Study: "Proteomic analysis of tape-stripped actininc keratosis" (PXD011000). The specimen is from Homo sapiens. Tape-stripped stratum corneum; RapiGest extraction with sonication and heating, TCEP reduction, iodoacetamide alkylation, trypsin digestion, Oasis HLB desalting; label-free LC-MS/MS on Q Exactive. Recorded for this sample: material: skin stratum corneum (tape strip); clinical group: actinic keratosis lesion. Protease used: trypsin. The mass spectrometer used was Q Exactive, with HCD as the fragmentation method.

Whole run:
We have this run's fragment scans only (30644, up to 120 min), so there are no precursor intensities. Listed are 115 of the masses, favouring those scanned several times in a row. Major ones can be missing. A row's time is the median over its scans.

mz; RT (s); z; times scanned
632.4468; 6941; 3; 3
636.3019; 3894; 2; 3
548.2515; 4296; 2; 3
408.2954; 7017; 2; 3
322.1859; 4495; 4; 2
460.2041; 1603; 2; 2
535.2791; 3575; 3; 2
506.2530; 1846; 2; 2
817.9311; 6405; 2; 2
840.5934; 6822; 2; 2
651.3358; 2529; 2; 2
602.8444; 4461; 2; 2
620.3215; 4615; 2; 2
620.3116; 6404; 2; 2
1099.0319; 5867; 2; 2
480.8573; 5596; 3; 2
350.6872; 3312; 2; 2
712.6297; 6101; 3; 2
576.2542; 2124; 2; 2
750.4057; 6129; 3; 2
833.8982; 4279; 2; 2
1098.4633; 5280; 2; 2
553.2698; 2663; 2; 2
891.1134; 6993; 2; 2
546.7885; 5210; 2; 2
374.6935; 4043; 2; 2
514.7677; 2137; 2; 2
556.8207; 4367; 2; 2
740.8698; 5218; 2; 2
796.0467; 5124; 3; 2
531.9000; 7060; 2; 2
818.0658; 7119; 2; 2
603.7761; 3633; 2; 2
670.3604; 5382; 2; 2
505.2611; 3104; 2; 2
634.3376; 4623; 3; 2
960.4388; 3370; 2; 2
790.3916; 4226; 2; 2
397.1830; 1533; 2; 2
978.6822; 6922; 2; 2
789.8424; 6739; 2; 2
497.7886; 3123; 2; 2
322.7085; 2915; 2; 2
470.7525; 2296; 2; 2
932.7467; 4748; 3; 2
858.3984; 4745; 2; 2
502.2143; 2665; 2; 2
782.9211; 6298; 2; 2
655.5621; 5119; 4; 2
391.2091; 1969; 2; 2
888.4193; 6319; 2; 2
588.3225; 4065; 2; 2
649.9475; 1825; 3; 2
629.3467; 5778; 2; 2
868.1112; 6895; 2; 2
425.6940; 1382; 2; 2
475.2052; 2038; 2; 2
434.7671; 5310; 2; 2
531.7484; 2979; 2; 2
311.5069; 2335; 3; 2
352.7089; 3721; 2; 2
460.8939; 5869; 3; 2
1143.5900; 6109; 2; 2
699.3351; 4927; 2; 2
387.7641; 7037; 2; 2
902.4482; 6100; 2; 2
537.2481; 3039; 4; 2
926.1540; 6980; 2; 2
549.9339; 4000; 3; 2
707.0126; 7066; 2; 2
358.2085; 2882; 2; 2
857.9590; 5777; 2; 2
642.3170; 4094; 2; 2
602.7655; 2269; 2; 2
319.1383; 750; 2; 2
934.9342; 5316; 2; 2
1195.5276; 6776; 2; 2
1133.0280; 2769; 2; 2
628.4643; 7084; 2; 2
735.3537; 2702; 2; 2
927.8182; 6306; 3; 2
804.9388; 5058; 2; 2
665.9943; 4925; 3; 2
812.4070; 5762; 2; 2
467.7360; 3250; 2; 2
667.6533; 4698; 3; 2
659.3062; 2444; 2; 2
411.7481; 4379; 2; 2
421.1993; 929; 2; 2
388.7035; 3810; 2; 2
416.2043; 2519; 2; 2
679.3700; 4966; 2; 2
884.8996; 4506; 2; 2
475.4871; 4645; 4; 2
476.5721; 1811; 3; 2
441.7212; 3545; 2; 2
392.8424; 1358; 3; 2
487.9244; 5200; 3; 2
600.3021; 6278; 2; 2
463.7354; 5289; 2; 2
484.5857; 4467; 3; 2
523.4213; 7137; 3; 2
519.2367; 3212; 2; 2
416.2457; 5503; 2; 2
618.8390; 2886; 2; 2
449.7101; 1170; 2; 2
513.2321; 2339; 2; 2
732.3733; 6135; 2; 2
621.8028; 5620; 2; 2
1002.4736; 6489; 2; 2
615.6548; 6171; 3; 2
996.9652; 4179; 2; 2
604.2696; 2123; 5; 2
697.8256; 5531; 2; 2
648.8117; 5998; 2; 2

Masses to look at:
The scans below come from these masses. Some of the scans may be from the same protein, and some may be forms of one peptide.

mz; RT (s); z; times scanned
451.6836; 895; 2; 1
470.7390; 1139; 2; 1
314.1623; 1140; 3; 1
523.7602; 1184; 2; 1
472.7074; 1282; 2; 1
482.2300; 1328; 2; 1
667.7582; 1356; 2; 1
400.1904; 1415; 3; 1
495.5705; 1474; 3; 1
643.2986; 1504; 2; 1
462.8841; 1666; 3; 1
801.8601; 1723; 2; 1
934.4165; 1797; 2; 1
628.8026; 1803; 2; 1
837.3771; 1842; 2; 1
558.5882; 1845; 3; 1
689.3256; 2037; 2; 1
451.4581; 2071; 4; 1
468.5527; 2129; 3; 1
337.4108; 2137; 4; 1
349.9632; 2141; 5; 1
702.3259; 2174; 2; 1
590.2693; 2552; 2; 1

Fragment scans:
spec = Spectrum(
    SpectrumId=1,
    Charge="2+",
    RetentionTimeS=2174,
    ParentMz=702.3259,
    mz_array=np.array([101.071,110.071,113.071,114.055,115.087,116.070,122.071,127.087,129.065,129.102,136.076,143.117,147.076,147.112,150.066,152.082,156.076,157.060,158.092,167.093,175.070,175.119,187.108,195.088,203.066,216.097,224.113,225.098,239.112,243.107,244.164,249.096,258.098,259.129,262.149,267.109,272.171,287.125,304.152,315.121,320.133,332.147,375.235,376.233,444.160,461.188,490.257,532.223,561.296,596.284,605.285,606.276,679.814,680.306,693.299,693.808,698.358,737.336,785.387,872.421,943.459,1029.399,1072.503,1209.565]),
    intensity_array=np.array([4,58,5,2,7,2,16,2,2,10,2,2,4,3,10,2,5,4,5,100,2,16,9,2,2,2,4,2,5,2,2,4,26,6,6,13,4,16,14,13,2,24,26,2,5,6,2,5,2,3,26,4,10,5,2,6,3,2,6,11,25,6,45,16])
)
Candidate peptides:
- H[Carbamidomethyl]HEASSHADISR - 50%
- [Carbamidomethyl]-HHEASSHADISR - 40%
Explained peaks (best match): immonium H 110.071, int(SS-CO) 147.076, int(SS-H2O) 157.060, y(1)-NH3 158.092, a(1) 167.093, int(SS) 175.070, y(1) 175.119, int(SH) 225.098, int(HE-CO) 239.112, int(HE-H2O) 249.096, y(2) 262.149, int(HE) 267.109, a(2) 304.152, b(2) 332.147, y(3) 375.235, b(3) 461.188, y(4) 490.257, b(4) 532.223, y(5) 561.296, y(11)-H2O^2 596.284, y(11)^2 605.285, precursor-NH3^2 693.808, y(6) 698.358, y(7) 785.387, y(8) 872.421, y(9) 943.459, b(9) 1029.399, y(10) 1072.503, y(11) 1209.565

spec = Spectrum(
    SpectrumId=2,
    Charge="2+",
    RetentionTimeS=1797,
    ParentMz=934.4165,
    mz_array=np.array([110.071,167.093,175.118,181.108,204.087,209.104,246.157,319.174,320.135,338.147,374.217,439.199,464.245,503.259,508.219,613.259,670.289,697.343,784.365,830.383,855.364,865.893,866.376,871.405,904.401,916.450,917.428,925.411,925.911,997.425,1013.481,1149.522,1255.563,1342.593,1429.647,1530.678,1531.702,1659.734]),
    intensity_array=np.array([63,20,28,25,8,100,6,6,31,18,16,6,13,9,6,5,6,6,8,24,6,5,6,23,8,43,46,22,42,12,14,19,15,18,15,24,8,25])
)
Candidate peptides:
- HAETSSGGQAASSH[Carbamidomethyl]EQAR - 90%
Explained peaks: immonium H 110.071, y(1) 175.118, a(2) 181.108, b(2) 209.104, y(2) 246.157, b(3)-H2O 320.135, b(3) 338.147, y(3) 374.217, b(4) 439.199, y(4) 503.259, b(5)-H2O 508.219, b(6) 613.259, b(7) 670.289, y(5) 697.343, y(6) 784.365, y(16)^2 830.383, b(9) 855.364, y(17)^2 865.893, y(7) 871.405, precursor-H2O^2 925.411, precursor-NH3^2 925.911, b(11) 997.425, y(9) 1013.481, y(14) 1429.647, y(15) 1530.678, y(16) 1659.734

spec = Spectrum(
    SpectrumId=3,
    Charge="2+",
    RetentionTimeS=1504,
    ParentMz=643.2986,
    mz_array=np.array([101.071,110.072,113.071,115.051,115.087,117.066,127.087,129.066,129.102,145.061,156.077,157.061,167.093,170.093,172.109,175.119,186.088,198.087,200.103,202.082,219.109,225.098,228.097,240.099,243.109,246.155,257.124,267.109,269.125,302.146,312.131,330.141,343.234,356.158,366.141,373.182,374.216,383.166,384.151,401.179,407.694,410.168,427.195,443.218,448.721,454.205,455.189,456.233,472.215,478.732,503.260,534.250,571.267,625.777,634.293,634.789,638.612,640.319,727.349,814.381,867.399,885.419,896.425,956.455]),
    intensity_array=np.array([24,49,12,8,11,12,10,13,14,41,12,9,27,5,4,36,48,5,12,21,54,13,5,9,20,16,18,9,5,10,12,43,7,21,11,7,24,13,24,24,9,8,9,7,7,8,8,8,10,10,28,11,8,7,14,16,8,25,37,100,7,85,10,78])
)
Compared with scan 2, the neutral mass is about 582.24 Da lighter. Recurring here: that scan's y(1), y(2), y(3) and y(4).
Candidate peptides:
- SGGQAASSHEQAR - 99%
Explained peaks: immonium Q 101.071, immonium H 110.072, int(GG) 115.051, a(2) 117.066, b(2) 145.061, int(QA-CO) 172.109, y(1) 175.119, int(GQ) 186.088, int(QA) 200.103, b(3) 202.082, int(SH) 225.098, int(GGQ) 243.109, y(2) 246.155, int(GQA) 257.124, int(HE) 267.109, a(4) 302.146, b(4)-H2O 312.131, b(4) 330.141, a(5) 373.182, y(3) 374.216, b(5)-H2O 383.166, b(5)-NH3 384.151, b(5) 401.179, y(7)^2 407.694, b(6)-H2O 454.205, b(6)-NH3 455.189, b(6) 472.215, y(9)^2 478.732, y(4) 503.260, y(10)-NH3^2 534.250, y(11)^2 571.267, precursor-H2O^2 634.293, precursor-NH3^2 634.789, y(5) 640.319, y(6) 727.349, y(7) 814.381, y(8) 885.419, y(9) 956.455

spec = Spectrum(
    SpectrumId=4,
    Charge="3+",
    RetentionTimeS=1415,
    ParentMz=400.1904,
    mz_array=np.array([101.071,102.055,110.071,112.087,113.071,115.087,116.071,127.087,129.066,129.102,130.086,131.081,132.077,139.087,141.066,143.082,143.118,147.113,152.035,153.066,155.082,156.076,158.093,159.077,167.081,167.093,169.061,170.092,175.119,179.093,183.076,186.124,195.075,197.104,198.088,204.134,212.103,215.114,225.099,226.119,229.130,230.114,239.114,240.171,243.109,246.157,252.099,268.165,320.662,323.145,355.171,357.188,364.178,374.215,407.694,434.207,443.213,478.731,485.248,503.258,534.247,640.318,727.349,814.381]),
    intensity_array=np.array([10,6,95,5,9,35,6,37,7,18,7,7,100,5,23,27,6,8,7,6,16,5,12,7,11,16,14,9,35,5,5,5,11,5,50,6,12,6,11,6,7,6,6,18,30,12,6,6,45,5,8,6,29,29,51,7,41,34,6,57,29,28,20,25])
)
Relative to scan 3, this peptide measures about 87.03 Da lighter. Recurring here: that scan's y(2), y(3), y(4), y(5), y(6), y(7), y(7)^2 and y(9)^2. Moved by the same mass: scan 3's b(4) to 243.109 (b(3) here).
Candidate peptides:
- GGQAASSHEQAR - 99%
Explained peaks: immonium Q 101.071, immonium E 102.055, immonium H 110.071, immonium R-NH3 112.087, int(AA-CO) 115.087, int(AS-CO) 131.081, int(AS-H2O) 141.066, int(AA) 143.082, y(1)-NH3 158.093, int(AS) 159.077, y(1) 175.119, int(AAS-H2O) 212.103, a(3) 215.114, b(3)-H2O 225.099, y(2)-NH3 229.130, int(AAS) 230.114, b(3) 243.109, y(2) 246.157, y(5)^2 320.662, y(6)-H2O^2 355.171, y(3)-NH3 357.188, y(6)^2 364.178, y(3) 374.215, y(7)^2 407.694, y(8)-H2O^2 434.207, y(8)^2 443.213, y(9)^2 478.731, y(4)-H2O 485.248, y(4) 503.258, y(10)-NH3^2 534.247, y(5) 640.318, y(6) 727.349, y(7) 814.381

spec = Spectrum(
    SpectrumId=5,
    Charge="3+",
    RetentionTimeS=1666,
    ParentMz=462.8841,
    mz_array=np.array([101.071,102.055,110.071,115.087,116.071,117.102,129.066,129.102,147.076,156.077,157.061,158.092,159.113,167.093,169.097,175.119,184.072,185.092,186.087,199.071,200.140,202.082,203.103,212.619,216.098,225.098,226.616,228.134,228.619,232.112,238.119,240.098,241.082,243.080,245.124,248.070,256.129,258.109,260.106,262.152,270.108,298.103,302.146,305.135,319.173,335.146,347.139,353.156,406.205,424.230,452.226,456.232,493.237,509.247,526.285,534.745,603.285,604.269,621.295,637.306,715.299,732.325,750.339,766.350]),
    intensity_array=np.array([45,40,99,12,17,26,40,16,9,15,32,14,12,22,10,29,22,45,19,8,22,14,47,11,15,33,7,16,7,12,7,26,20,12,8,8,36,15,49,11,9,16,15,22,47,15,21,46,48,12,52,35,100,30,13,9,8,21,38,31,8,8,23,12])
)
Candidate peptides:
- HSQVGQEQSSGSR - 99%
Explained peaks: immonium Q 101.071, immonium E 102.055, immonium H 110.071, y(1)-NH3 158.092, y(1) 175.119, int(GQ) 186.087, int(QV-CO) 200.140, int(SQ) 216.098, b(2) 225.098, b(4)^2 226.616, int(QV) 228.134, y(5)-H2O^2 238.119, int(QE-H2O) 240.098, y(2)-NH3 245.124, int(QE) 258.109, y(2) 262.152, y(3)-NH3 302.146, y(3) 319.173, b(3)-H2O 335.146, b(3) 353.156, y(4) 406.205, a(4) 424.230, b(4) 452.226, y(5) 493.237, b(5) 509.247, b(10)^2 534.745, y(6)-H2O 603.285, y(6)-NH3 604.269, y(6) 621.295, b(6) 637.306, y(7)-H2O 732.325, y(7) 750.339, b(7) 766.350

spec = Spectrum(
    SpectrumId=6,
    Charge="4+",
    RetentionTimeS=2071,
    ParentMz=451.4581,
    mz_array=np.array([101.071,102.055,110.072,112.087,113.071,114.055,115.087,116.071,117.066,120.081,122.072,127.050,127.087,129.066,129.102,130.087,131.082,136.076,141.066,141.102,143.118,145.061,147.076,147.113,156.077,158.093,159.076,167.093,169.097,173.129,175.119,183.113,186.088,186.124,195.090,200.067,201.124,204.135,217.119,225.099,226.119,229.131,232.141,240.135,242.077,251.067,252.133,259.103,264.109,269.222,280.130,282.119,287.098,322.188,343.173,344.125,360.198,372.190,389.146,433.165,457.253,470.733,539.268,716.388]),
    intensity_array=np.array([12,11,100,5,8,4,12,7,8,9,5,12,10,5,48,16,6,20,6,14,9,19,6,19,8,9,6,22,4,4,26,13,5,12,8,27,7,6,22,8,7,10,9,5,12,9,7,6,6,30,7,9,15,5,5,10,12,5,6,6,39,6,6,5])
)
Candidate peptides:
- SGHSGYHHSH[Carbamidomethyl]TTPQGR - 55%
- SGHSGYHH[Carbamidomethyl]SHTTPQGR - 10%
Explained peaks (best match): immonium Q 101.071, immonium H 110.072, immonium R-NH3 112.087, a(2) 117.066, b(2)-H2O 127.050, immonium Y 136.076, b(2) 145.061, y(1)-NH3 158.093, y(1) 175.119, y(4)^2 229.131, y(2) 232.141, b(3)-H2O 264.109, b(3) 282.119, y(3)-NH3 343.173, y(3) 360.198, y(4) 457.253, y(8)^2 470.733, y(9)^2 539.268

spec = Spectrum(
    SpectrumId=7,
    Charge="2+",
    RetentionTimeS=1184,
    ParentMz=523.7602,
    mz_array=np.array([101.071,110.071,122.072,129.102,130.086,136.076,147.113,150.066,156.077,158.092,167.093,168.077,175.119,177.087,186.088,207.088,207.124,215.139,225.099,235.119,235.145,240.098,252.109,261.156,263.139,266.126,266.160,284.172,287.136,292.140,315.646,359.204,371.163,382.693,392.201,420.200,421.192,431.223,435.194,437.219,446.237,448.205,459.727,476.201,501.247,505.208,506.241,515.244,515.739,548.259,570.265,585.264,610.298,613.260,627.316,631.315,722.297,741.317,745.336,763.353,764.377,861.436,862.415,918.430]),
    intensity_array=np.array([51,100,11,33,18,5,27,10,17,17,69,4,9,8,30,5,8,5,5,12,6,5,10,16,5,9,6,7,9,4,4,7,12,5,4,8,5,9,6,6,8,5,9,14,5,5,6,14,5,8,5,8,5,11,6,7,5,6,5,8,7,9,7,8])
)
Candidate peptides:
- [Carbamidomethyl]-AGPHQQSHK - 85%
Explained peaks: a(1) 101.071, immonium H 110.071, y(1)-H2O 129.102, y(1)-NH3 130.086, y(1) 147.113, a(2) 158.092, b(2)-H2O 168.077, b(2) 186.088, int(SH-H2O) 207.088, int(PH-CO) 207.124, int(SH) 225.099, int(PH) 235.119, int(HQ) 266.126, y(2)-H2O 266.160, y(2) 284.172, int(GPH) 292.140, y(6)^2 382.693, a(4) 392.201, b(4) 420.200, y(7)^2 431.223, y(8)^2 459.727, precursor-NH3^2 515.244, b(5) 548.259, y(5)-NH3 610.298, y(5) 627.316, b(7)-H2O 745.336, b(7) 763.353, y(6) 764.377, y(7) 861.436

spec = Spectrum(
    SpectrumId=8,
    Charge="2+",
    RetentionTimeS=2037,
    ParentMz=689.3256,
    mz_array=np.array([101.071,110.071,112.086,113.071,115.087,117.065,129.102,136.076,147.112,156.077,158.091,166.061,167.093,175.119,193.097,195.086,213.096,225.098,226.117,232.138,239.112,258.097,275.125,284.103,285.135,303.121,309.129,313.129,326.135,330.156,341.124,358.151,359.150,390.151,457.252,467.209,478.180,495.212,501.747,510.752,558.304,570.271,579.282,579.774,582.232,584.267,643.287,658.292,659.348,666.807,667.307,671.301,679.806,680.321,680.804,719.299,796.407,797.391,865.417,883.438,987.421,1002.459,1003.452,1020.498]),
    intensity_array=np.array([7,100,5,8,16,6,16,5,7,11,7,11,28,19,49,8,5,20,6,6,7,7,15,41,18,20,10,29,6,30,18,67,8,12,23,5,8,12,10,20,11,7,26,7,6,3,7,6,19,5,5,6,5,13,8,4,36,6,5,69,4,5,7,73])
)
Candidate peptides:
- GYHHSHTTPQGR - 99%
Explained peaks: immonium Q 101.071, immonium H 110.071, immonium R-NH3 112.086, immonium Y 136.076, y(1)-NH3 158.091, y(1) 175.119, a(2) 193.097, int(HS) 225.098, int(PQ) 226.117, y(2) 232.138, int(HT) 239.112, int(HH) 275.125, a(3) 330.156, b(3) 358.151, y(4) 457.252, b(4) 495.212, y(9)-H2O^2 501.747, y(9)^2 510.752, y(5) 558.304, y(10)-H2O^2 570.271, y(10)^2 579.282, y(6) 659.348, precursor-H2O^2 680.321, precursor-NH3^2 680.804, b(6) 719.299, y(7) 796.407, y(8) 883.438, y(9) 1020.498

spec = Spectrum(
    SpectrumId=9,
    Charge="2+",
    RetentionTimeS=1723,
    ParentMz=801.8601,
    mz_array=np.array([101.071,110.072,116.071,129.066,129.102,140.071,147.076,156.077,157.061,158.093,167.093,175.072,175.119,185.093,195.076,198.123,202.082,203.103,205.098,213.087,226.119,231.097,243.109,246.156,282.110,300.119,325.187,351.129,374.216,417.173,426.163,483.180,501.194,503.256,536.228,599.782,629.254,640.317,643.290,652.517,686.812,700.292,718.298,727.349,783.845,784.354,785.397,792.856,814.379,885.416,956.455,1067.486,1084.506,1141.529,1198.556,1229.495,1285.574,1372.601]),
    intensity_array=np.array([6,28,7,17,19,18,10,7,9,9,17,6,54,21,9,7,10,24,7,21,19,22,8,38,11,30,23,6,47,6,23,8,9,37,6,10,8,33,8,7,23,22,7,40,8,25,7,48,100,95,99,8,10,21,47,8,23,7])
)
Relative to scan 2, the neutral mass is about 265.11 Da lighter. The peaks in common include scan 2's y(1), y(2), y(3) and y(4).
Candidate peptides:
- ETSSGGQAASSHEQAR - 99%
Explained peaks: immonium Q 101.071, immonium H 110.072, int(SS-CO) 147.076, int(SS-H2O) 157.061, y(1)-NH3 158.093, int(SS) 175.072, y(1) 175.119, int(SGG) 202.082, a(2) 203.103, b(2)-H2O 213.087, b(2) 231.097, int(GGQ) 243.109, y(2) 246.156, b(3)-H2O 300.119, y(3) 374.216, b(6)-H2O 501.194, y(4) 503.256, y(12)^2 599.782, b(7)-H2O 629.254, y(5) 640.317, y(13)^2 643.290, y(14)^2 686.812, b(8)-H2O 700.292, b(8) 718.298, y(6) 727.349, precursor-H2O^2 792.856, y(7) 814.379, y(8) 885.416, y(9) 956.455, y(10)-NH3 1067.486, y(10) 1084.506, y(11) 1141.529, y(12) 1198.556, b(13) 1229.495, y(13) 1285.574, y(14) 1372.601

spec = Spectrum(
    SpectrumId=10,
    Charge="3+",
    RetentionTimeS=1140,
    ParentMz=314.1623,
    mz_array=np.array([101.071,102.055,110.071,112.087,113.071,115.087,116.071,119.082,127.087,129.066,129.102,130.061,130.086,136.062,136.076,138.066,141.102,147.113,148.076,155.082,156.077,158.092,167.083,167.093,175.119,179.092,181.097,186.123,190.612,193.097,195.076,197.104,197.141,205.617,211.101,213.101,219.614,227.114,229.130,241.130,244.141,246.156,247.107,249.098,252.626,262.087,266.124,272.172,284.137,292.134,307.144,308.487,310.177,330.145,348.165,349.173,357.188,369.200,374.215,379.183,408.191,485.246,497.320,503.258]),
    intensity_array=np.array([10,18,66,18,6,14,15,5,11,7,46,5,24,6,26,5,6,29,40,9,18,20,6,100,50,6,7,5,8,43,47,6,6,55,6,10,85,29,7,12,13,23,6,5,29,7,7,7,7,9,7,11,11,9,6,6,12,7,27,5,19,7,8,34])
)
Candidate peptides:
- SRH[Carbamidomethyl]EQAR - 90%
Explained peaks: immonium Q 101.071, immonium E 102.055, immonium H 110.071, immonium R-NH3 112.087, y(1)-NH3 158.092, y(1) 175.119, b(3)-NH3^2 211.101, b(3)^2 219.614, b(2)-NH3 227.114, y(2)-NH3 229.130, b(2) 244.141, y(2) 246.156, b(4)^2 284.137, precursor-NH3^3 308.487, b(5)^2 348.165, y(5)^2 349.173, y(3)-NH3 357.188, y(3) 374.215, y(4)-H2O 485.246, y(4) 503.258

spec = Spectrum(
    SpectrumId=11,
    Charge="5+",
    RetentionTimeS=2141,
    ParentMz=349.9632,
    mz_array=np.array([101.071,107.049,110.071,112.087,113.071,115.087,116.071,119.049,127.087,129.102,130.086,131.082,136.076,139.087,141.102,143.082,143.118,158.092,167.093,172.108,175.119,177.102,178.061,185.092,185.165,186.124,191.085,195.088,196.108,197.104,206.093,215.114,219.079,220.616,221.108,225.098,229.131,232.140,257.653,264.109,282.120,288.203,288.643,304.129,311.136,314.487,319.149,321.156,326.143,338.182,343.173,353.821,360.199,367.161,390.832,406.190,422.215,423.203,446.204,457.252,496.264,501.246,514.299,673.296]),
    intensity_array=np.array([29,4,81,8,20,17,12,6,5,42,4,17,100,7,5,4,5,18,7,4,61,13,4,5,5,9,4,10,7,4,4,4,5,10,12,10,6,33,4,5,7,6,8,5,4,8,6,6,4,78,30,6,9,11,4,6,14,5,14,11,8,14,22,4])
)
Against scan 8, the neutral mass is about 368.14 Da heavier. Shared peaks include scan 8's y(1), y(2) and y(4).
Candidate peptides:
- SGHSGYHHSHTTPQGR - 90%
Explained peaks: immonium Q 101.071, immonium H 110.071, immonium R-NH3 112.087, immonium Y 136.076, y(1)-NH3 158.092, int(GH-CO) 167.093, y(1) 175.119, int(GH) 195.088, int(HS-CO) 197.104, y(2)-NH3 215.114, y(4)-NH3^2 220.616, int(HS) 225.098, y(4)^2 229.131, y(2) 232.140, b(3)-H2O 264.109, b(3) 282.120, y(3)-NH3 343.173, y(3) 360.199, y(4) 457.252

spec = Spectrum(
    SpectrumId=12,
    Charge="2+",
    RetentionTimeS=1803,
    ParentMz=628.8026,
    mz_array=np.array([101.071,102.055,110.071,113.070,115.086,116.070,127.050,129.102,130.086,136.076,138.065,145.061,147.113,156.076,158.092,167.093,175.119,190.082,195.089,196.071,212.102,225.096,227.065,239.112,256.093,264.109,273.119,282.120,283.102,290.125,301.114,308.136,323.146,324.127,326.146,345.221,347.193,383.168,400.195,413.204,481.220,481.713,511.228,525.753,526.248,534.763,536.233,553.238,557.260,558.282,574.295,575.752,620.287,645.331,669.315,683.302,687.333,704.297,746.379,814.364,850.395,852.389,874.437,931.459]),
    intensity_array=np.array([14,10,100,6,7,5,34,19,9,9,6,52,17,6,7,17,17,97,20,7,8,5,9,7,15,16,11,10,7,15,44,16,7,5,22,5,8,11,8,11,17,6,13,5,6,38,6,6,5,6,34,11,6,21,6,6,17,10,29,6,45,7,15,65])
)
Candidate peptides:
- STHGQTAPSTGGR - 99%
Explained peaks: immonium Q 101.071, immonium H 110.071, y(1)-NH3 158.092, y(1) 175.119, b(3)-H2O 308.136, int(HGQ) 323.146, b(3) 326.146, b(4) 383.168, b(5) 511.228, y(11)-H2O^2 525.753, y(11)-NH3^2 526.248, y(11)^2 534.763, y(6) 574.295, precursor-NH3^2 620.287, y(7) 645.331, y(8) 746.379, y(9) 874.437, y(10) 931.459

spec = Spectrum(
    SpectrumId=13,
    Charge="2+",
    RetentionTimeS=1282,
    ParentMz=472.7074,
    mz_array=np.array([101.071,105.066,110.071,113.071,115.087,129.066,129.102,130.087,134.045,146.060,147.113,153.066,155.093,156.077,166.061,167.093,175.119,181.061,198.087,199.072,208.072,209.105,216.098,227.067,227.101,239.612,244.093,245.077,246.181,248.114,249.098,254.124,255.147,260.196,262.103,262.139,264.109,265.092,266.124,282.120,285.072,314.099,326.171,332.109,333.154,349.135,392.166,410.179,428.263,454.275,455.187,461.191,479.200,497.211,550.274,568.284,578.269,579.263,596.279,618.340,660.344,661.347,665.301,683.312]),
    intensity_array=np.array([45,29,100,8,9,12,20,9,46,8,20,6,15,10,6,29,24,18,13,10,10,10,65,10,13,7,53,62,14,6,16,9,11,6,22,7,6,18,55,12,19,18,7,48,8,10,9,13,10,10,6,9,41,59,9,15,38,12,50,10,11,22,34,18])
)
Candidate peptides:
- HQGSSVSQD - 99%
Explained peaks: immonium Q 101.071, immonium H 110.071, y(1) 134.045, int(SQ-H2O) 198.087, int(SQ) 216.098, y(2)-H2O 244.093, y(2)-NH3 245.077, b(2)-H2O 248.114, b(2)-NH3 249.098, y(2) 262.103, b(2) 266.124, y(3)-NH3 332.109, b(7)-H2O^2 333.154, y(3) 349.135, b(4)-H2O 392.166, b(4) 410.179, b(5)-H2O 479.200, b(5) 497.211, a(6) 568.284, b(6)-H2O 578.269, b(6) 596.279, b(7)-H2O 665.301, b(7) 683.312

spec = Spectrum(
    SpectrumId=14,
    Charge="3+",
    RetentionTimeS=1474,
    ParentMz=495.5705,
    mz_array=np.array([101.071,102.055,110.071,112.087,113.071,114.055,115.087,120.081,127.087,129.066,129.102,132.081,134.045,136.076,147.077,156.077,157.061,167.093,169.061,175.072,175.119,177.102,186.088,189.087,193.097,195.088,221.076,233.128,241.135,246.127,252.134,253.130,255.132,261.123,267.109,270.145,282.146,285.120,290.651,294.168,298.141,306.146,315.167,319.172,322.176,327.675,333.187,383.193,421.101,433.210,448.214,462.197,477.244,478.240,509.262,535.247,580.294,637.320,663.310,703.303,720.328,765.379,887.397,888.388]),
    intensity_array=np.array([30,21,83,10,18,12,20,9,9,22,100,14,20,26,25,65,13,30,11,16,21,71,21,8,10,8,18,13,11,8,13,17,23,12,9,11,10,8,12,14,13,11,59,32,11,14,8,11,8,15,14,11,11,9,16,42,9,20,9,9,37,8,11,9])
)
Candidate peptides:
- RHSQAGQGQSEGSR - 99%
Explained peaks: immonium Q 101.071, immonium E 102.055, immonium H 110.071, immonium R-NH3 112.087, y(1) 175.119, b(4)-H2O^2 246.127, b(4)^2 255.132, b(5)^2 290.651, b(2) 294.168, y(3) 319.172, b(7)^2 383.193, y(4) 448.214, b(4) 509.262, y(5) 535.247, b(5) 580.294, b(6) 637.320, y(6) 663.310, y(7)-NH3 703.303, y(7) 720.328, b(7) 765.379, y(9)-H2O 887.397, y(9)-NH3 888.388

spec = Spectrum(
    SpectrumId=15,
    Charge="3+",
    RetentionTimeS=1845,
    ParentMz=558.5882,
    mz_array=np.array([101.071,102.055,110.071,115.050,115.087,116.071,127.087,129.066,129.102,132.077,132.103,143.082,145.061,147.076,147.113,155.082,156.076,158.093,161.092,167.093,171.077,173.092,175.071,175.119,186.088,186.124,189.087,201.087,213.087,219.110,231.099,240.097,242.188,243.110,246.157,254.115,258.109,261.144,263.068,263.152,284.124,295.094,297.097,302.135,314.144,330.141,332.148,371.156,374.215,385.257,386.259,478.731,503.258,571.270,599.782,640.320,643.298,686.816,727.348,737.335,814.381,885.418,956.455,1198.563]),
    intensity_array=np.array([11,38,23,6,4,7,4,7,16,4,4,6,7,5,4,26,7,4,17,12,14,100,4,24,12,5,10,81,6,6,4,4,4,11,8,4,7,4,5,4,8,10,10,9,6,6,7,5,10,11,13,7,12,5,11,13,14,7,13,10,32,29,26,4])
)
Against scan 9, this peptide measures about 71.04 Da heavier. The peaks in common include scan 9's y(6), y(7), y(8), y(9), y(12), y(12)^2, y(13)^2 and y(14)^2. Moved by the same mass: scan 9's b(2) to 302.135 (b(3) here).
Candidate peptides:
- AETSSGGQAASSHEQAR - 99%
Explained peaks: immonium Q 101.071, immonium E 102.055, immonium H 110.071, int(GG) 115.050, int(AA-CO) 115.087, int(AA) 143.082, int(SG) 145.061, int(SS-CO) 147.076, y(1)-NH3 158.093, int(TS-CO) 161.092, int(TS-H2O) 171.077, a(2) 173.092, int(SS) 175.071, y(1) 175.119, int(GQ) 186.088, int(TS) 189.087, b(2) 201.087, int(ET-H2O) 213.087, int(ET) 231.099, int(EQ-H2O) 240.097, int(GGQ) 243.110, y(2) 246.157, int(EQ) 258.109, b(3)-H2O 284.124, b(3) 302.135, int(GGQA) 314.144, int(SGGQ) 330.141, b(4)-H2O 371.156, y(3) 374.215, y(9)^2 478.731, y(4) 503.258, y(11)^2 571.270, y(12)^2 599.782, y(5) 640.320, y(13)^2 643.298, y(14)^2 686.816, y(6) 727.348, y(15)^2 737.335, y(7) 814.381, y(8) 885.418, y(9) 956.455, y(12) 1198.563

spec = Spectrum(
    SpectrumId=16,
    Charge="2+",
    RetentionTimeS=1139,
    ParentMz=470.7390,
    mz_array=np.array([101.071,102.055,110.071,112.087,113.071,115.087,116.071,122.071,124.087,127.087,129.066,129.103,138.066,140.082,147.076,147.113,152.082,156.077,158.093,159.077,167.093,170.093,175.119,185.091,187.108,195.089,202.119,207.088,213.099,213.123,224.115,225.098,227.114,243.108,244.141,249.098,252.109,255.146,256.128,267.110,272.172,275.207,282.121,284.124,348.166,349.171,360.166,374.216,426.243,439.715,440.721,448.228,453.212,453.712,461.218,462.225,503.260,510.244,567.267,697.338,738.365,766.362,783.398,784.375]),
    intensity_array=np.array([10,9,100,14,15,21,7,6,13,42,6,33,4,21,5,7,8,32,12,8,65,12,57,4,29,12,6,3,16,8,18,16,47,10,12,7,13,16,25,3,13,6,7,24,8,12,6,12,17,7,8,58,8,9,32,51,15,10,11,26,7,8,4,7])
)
Same neutral mass as scan 10, at another charge and at about the same time. The peaks in common include that scan's b(2), b(5)^2, y(1), y(3), y(4) and y(5)^2.
Candidate peptides:
- SRH[Carbamidomethyl]EQAR - 90%
Explained peaks: immonium Q 101.071, immonium E 102.055, immonium H 110.071, immonium R-NH3 112.087, y(1)-NH3 158.093, y(1) 175.119, b(2)-NH3 227.114, b(2) 244.141, b(5)^2 348.166, y(5)^2 349.171, y(3) 374.216, precursor-NH3^2 462.225, y(4) 503.260, b(4) 567.267, y(5) 697.338, a(6) 738.365, b(6) 766.362

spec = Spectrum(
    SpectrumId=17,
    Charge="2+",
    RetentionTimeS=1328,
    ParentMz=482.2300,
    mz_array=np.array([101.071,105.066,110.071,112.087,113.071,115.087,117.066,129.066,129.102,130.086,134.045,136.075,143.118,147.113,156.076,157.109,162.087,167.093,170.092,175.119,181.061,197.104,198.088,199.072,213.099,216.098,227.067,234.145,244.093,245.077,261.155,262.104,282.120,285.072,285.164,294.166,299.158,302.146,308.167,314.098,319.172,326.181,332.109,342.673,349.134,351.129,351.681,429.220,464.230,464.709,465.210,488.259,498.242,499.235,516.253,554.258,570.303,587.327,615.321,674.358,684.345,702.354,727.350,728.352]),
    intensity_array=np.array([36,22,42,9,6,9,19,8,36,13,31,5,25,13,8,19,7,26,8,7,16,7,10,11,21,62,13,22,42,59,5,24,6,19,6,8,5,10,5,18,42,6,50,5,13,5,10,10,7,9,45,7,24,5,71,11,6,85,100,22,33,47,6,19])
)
Candidate peptides:
- RQGSSVSQD - 99%
Explained peaks: immonium Q 101.071, immonium R-NH3 112.087, y(1) 134.045, y(2)-H2O 244.093, y(2)-NH3 245.077, y(2) 262.104, b(2) 285.164, b(6)-H2O^2 299.158, b(6)^2 308.167, y(3)-NH3 332.109, b(7)-H2O^2 342.673, y(3) 349.134, b(7)^2 351.681, b(4) 429.220, a(5) 488.259, b(5)-H2O 498.242, b(5) 516.253, a(6) 587.327, b(6) 615.321, a(7) 674.358, b(7)-H2O 684.345, b(7) 702.354

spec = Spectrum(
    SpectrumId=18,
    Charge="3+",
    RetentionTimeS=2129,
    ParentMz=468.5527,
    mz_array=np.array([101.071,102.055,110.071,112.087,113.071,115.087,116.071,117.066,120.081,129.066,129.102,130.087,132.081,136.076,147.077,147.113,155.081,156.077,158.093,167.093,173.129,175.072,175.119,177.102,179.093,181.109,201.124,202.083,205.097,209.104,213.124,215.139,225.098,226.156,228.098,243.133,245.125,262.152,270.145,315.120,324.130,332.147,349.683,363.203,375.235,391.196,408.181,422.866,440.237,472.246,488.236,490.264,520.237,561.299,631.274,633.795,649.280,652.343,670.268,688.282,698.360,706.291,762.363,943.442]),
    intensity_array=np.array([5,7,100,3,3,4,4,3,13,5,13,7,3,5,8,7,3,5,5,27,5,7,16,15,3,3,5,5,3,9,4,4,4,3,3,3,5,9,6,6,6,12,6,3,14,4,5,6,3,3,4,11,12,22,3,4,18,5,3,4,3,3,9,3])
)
Candidate peptides:
- HH[Carbamidomethyl]EASSHADISR - 70%
- [Carbamidomethyl]-HHEASSHADISR - 10%
- H[Carbamidomethyl]HEASSHADISR - 5%
Explained peaks (best match): immonium E 102.055, immonium H 110.071, immonium R-NH3 112.087, int(SS-CO) 147.077, y(1)-NH3 158.093, int(IS-CO) 173.129, int(SS) 175.072, y(1) 175.119, int(HA-CO) 181.109, int(IS) 201.124, int(HA) 209.104, int(SH) 225.098, y(2)-NH3 245.125, y(2) 262.152, int(H[Carbamidomethyl]E) 324.130, b(2) 332.147, y(6)^2 349.683, y(3) 375.235, y(11)^3 422.866, y(4) 490.264, y(5) 561.299, y(11)^2 633.795, b(6)-H2O 688.282, y(6) 698.360, b(6) 706.291

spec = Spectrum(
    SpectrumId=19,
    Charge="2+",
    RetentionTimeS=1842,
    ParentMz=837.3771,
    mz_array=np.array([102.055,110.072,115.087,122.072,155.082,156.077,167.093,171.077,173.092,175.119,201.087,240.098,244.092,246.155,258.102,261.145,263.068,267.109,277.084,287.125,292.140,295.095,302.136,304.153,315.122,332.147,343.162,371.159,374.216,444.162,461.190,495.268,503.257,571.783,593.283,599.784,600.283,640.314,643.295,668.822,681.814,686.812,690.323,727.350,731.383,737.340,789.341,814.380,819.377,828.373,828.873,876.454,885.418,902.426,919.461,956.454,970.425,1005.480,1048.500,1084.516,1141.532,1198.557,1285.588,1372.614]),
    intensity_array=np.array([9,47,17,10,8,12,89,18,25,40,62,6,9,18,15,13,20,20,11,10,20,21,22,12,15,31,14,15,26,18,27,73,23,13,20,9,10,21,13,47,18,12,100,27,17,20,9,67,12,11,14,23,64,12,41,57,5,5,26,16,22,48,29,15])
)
The same neutral mass as scan 15, in a different charge state and at about the same time. The peaks in common include that scan's y(7), y(8), y(9), y(12), y(12)^2, y(13)^2, y(14)^2 and y(15)^2.
Candidate peptides:
- AETSSGGQAASSHEQAR - 99%
Explained peaks: immonium E 102.055, immonium H 110.072, a(2) 173.092, y(1) 175.119, b(2) 201.087, y(2) 246.155, int(HE) 267.109, b(3) 302.136, b(4)-H2O 371.159, y(3) 374.216, y(4) 503.257, y(12)^2 599.784, y(12)^2 iso1 600.283, y(5) 640.314, y(13)^2 643.295, y(14)^2 686.812, y(6) 727.350, y(15)^2 737.340, b(9) 789.341, y(7) 814.380, precursor-H2O^2 828.373, precursor-NH3^2 828.873, y(8) 885.418, y(9) 956.454, y(10) 1084.516, y(11) 1141.532, y(12) 1198.557, y(13) 1285.588, y(14) 1372.614

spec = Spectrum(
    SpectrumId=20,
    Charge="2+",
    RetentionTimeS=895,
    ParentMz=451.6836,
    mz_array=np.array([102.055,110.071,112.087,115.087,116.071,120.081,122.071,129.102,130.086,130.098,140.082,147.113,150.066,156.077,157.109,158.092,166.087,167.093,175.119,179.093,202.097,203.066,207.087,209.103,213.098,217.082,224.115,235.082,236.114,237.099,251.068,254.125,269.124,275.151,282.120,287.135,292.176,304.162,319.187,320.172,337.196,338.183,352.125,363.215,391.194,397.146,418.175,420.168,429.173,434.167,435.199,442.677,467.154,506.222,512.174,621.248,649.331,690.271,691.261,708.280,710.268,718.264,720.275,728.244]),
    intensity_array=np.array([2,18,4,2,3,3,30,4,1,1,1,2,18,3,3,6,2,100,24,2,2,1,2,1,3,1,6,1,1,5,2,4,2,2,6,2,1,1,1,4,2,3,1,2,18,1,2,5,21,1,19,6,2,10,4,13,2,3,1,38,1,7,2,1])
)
Candidate peptides:
- H[Carbamidomethyl]SDDSER - 55%
- [Carbamidomethyl]-HSDDSER - 30%
Explained peaks (best match): immonium E 102.055, immonium H 110.071, immonium R-NH3 112.087, y(1)-H2O 157.109, y(1)-NH3 158.092, a(1) 167.093, y(1) 175.119, int(SD) 203.066, int(SE) 217.082, a(2) 254.125, b(2) 282.120, y(2)-NH3 287.135, y(2) 304.162, y(3) 391.194, b(3) 397.146, precursor-H2O^2 442.677, y(4) 506.222, b(4) 512.174, y(5) 621.248, y(6)-H2O 690.271, y(6)-NH3 691.261, y(6) 708.280, b(6) 728.244

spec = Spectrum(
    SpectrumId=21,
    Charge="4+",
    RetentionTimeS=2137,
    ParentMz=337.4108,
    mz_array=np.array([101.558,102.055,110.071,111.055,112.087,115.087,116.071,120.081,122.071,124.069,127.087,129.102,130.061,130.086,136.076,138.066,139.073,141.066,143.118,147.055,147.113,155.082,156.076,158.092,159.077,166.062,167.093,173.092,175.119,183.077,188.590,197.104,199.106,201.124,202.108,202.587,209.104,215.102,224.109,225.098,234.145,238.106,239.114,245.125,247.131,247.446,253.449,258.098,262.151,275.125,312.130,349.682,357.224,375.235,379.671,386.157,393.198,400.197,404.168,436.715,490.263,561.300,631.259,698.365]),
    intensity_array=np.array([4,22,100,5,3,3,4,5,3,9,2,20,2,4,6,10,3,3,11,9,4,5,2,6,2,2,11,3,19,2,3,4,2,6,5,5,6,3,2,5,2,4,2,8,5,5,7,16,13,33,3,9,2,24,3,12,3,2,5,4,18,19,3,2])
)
Candidate peptides:
- HHEASSHADISR - 99%
Explained peaks: immonium E 102.055, immonium H 110.071, immonium R-NH3 112.087, b(2)^2 138.066, int(AS-H2O) 141.066, y(1)-NH3 158.092, int(AS) 159.077, y(1) 175.119, int(SH-CO) 197.104, int(IS) 201.124, b(3)^2 202.587, int(HA) 209.104, int(SH) 225.098, b(4)^2 238.106, y(2)-NH3 245.125, a(2) 247.131, y(2) 262.151, b(2) 275.125, int(SSH) 312.130, y(6)^2 349.682, y(3)-H2O 357.224, y(3) 375.235, b(3)-H2O 386.157, y(7)^2 393.198, b(3) 404.168, y(8)^2 436.715, y(4) 490.263, y(5) 561.300, b(6)-H2O 631.259, y(6) 698.365

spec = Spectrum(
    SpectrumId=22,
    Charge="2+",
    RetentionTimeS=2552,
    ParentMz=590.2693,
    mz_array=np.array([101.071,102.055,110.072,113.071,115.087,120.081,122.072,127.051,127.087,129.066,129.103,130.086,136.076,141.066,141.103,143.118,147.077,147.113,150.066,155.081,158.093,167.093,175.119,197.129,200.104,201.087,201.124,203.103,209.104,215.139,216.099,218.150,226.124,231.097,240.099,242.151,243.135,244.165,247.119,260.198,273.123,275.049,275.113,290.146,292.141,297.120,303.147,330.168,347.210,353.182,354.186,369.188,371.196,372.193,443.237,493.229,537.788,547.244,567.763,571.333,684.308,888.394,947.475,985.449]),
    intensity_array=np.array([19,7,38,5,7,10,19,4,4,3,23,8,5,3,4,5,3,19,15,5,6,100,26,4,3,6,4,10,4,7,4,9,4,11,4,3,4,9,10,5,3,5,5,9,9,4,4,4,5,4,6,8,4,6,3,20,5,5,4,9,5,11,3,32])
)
Candidate peptides:
- H[Carbamidomethyl]PGFHQEDR - 50%
- [Carbamidomethyl]-HPGFHQEDR - 40%
Explained peaks (best match): immonium Q 101.071, immonium E 102.055, immonium H 110.072, immonium F 120.081, int(PG-CO) 127.087, int(PG) 155.081, y(1)-NH3 158.093, a(1) 167.093, y(1) 175.119, y(2)-NH3 273.123, y(2) 290.146, b(2) 292.141, y(8)^2 493.229, y(4) 547.244, y(5) 684.308, y(7) 888.394, y(8) 985.449

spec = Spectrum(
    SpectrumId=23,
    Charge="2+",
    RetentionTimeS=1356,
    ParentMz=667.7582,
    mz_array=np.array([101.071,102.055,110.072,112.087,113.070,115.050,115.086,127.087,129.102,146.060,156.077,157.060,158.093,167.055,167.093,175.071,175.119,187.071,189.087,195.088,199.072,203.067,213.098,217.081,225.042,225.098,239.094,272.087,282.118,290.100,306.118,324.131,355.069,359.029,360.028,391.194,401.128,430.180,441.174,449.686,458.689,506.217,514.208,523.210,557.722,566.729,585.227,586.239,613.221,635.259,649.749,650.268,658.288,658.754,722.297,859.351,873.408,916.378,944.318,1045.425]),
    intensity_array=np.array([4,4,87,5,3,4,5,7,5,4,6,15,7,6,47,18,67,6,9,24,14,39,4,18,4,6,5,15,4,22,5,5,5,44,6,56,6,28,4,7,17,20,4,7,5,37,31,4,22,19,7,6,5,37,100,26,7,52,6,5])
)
Candidate peptides:
- SDSEGHSEDSER - 99%
Explained peaks: immonium E 102.055, immonium H 110.072, immonium R-NH3 112.087, y(1)-NH3 158.093, int(GH-CO) 167.093, a(2) 175.071, y(1) 175.119, int(EG) 187.071, int(SE-CO) 189.087, int(GH) 195.088, int(SE-H2O) 199.072, b(2) 203.067, int(SE) 217.081, int(HS) 225.098, b(3)-H2O 272.087, int(GHS) 282.118, b(3) 290.100, int(EGH-H2O) 306.118, int(EGH) 324.131, y(3) 391.194, b(4)-H2O 401.128, y(7)^2 430.180, y(8)-H2O^2 449.686, y(8)^2 458.689, y(4) 506.217, y(9)-H2O^2 514.208, y(9)^2 523.210, y(10)-H2O^2 557.722, y(10)^2 566.729, a(6) 585.227, b(6) 613.221, y(5) 635.259, precursor-H2O^2 658.754, y(6) 722.297, y(7) 859.351, y(8) 916.378, b(9) 944.318, y(9) 1045.425

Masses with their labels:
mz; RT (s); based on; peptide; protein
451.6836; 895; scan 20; H[Carbamidomethyl]SDDSER (site uncertain); FLG
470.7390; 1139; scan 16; SRH[Carbamidomethyl]EQAR; FLG
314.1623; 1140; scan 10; SRH[Carbamidomethyl]EQAR; FLG
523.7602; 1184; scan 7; [Carbamidomethyl]-AGPHQQSHK; FLG
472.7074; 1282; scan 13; HQGSSVSQD; FLG
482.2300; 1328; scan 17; RQGSSVSQD; FLG
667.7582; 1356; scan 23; SDSEGHSEDSER; FLG
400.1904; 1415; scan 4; GGQAASSHEQAR; FLG
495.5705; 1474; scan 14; RHSQAGQGQSEGSR; FLG
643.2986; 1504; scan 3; SGGQAASSHEQAR; FLG
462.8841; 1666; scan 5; HSQVGQEQSSGSR; FLG
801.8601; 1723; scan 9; ETSSGGQAASSHEQAR; FLG
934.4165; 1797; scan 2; HAETSSGGQAASSH[Carbamidomethyl]EQAR; FLG
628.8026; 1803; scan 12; STHGQTAPSTGGR; FLG
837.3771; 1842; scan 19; AETSSGGQAASSHEQAR; FLG
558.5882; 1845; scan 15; AETSSGGQAASSHEQAR; FLG
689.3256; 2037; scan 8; GYHHSHTTPQGR; FLG
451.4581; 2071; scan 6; SGHSGYHHSH[Carbamidomethyl]TTPQGR (uncertain); FLG, if the peptide is right
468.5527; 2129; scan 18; HH[Carbamidomethyl]EASSHADISR (site uncertain); FLG
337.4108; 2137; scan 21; HHEASSHADISR; FLG
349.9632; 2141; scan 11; SGHSGYHHSHTTPQGR; FLG
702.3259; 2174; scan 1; H[Carbamidomethyl]HEASSHADISR (site uncertain); FLG
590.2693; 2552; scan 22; H[Carbamidomethyl]PGFHQEDR (site uncertain); FLG

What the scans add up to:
- Scans 1, 2, 3, 4, 5, 7, 8, 9, 10, 11, 12, 13, 14, 15, 16, 17, 18, 19, 20, 21, 22 and 23: 18 peptides of Filaggrin (FLG, P20930). These scans cover residues 913-937, 941-961, 1009-1026, 1249-1261, 1265-1273, 1279-1285, 1308-1316, 1416-1424, 1453-1465, 1468-1474 and 1512-1527 of its 4061 residues. Scan 6 may belong here too.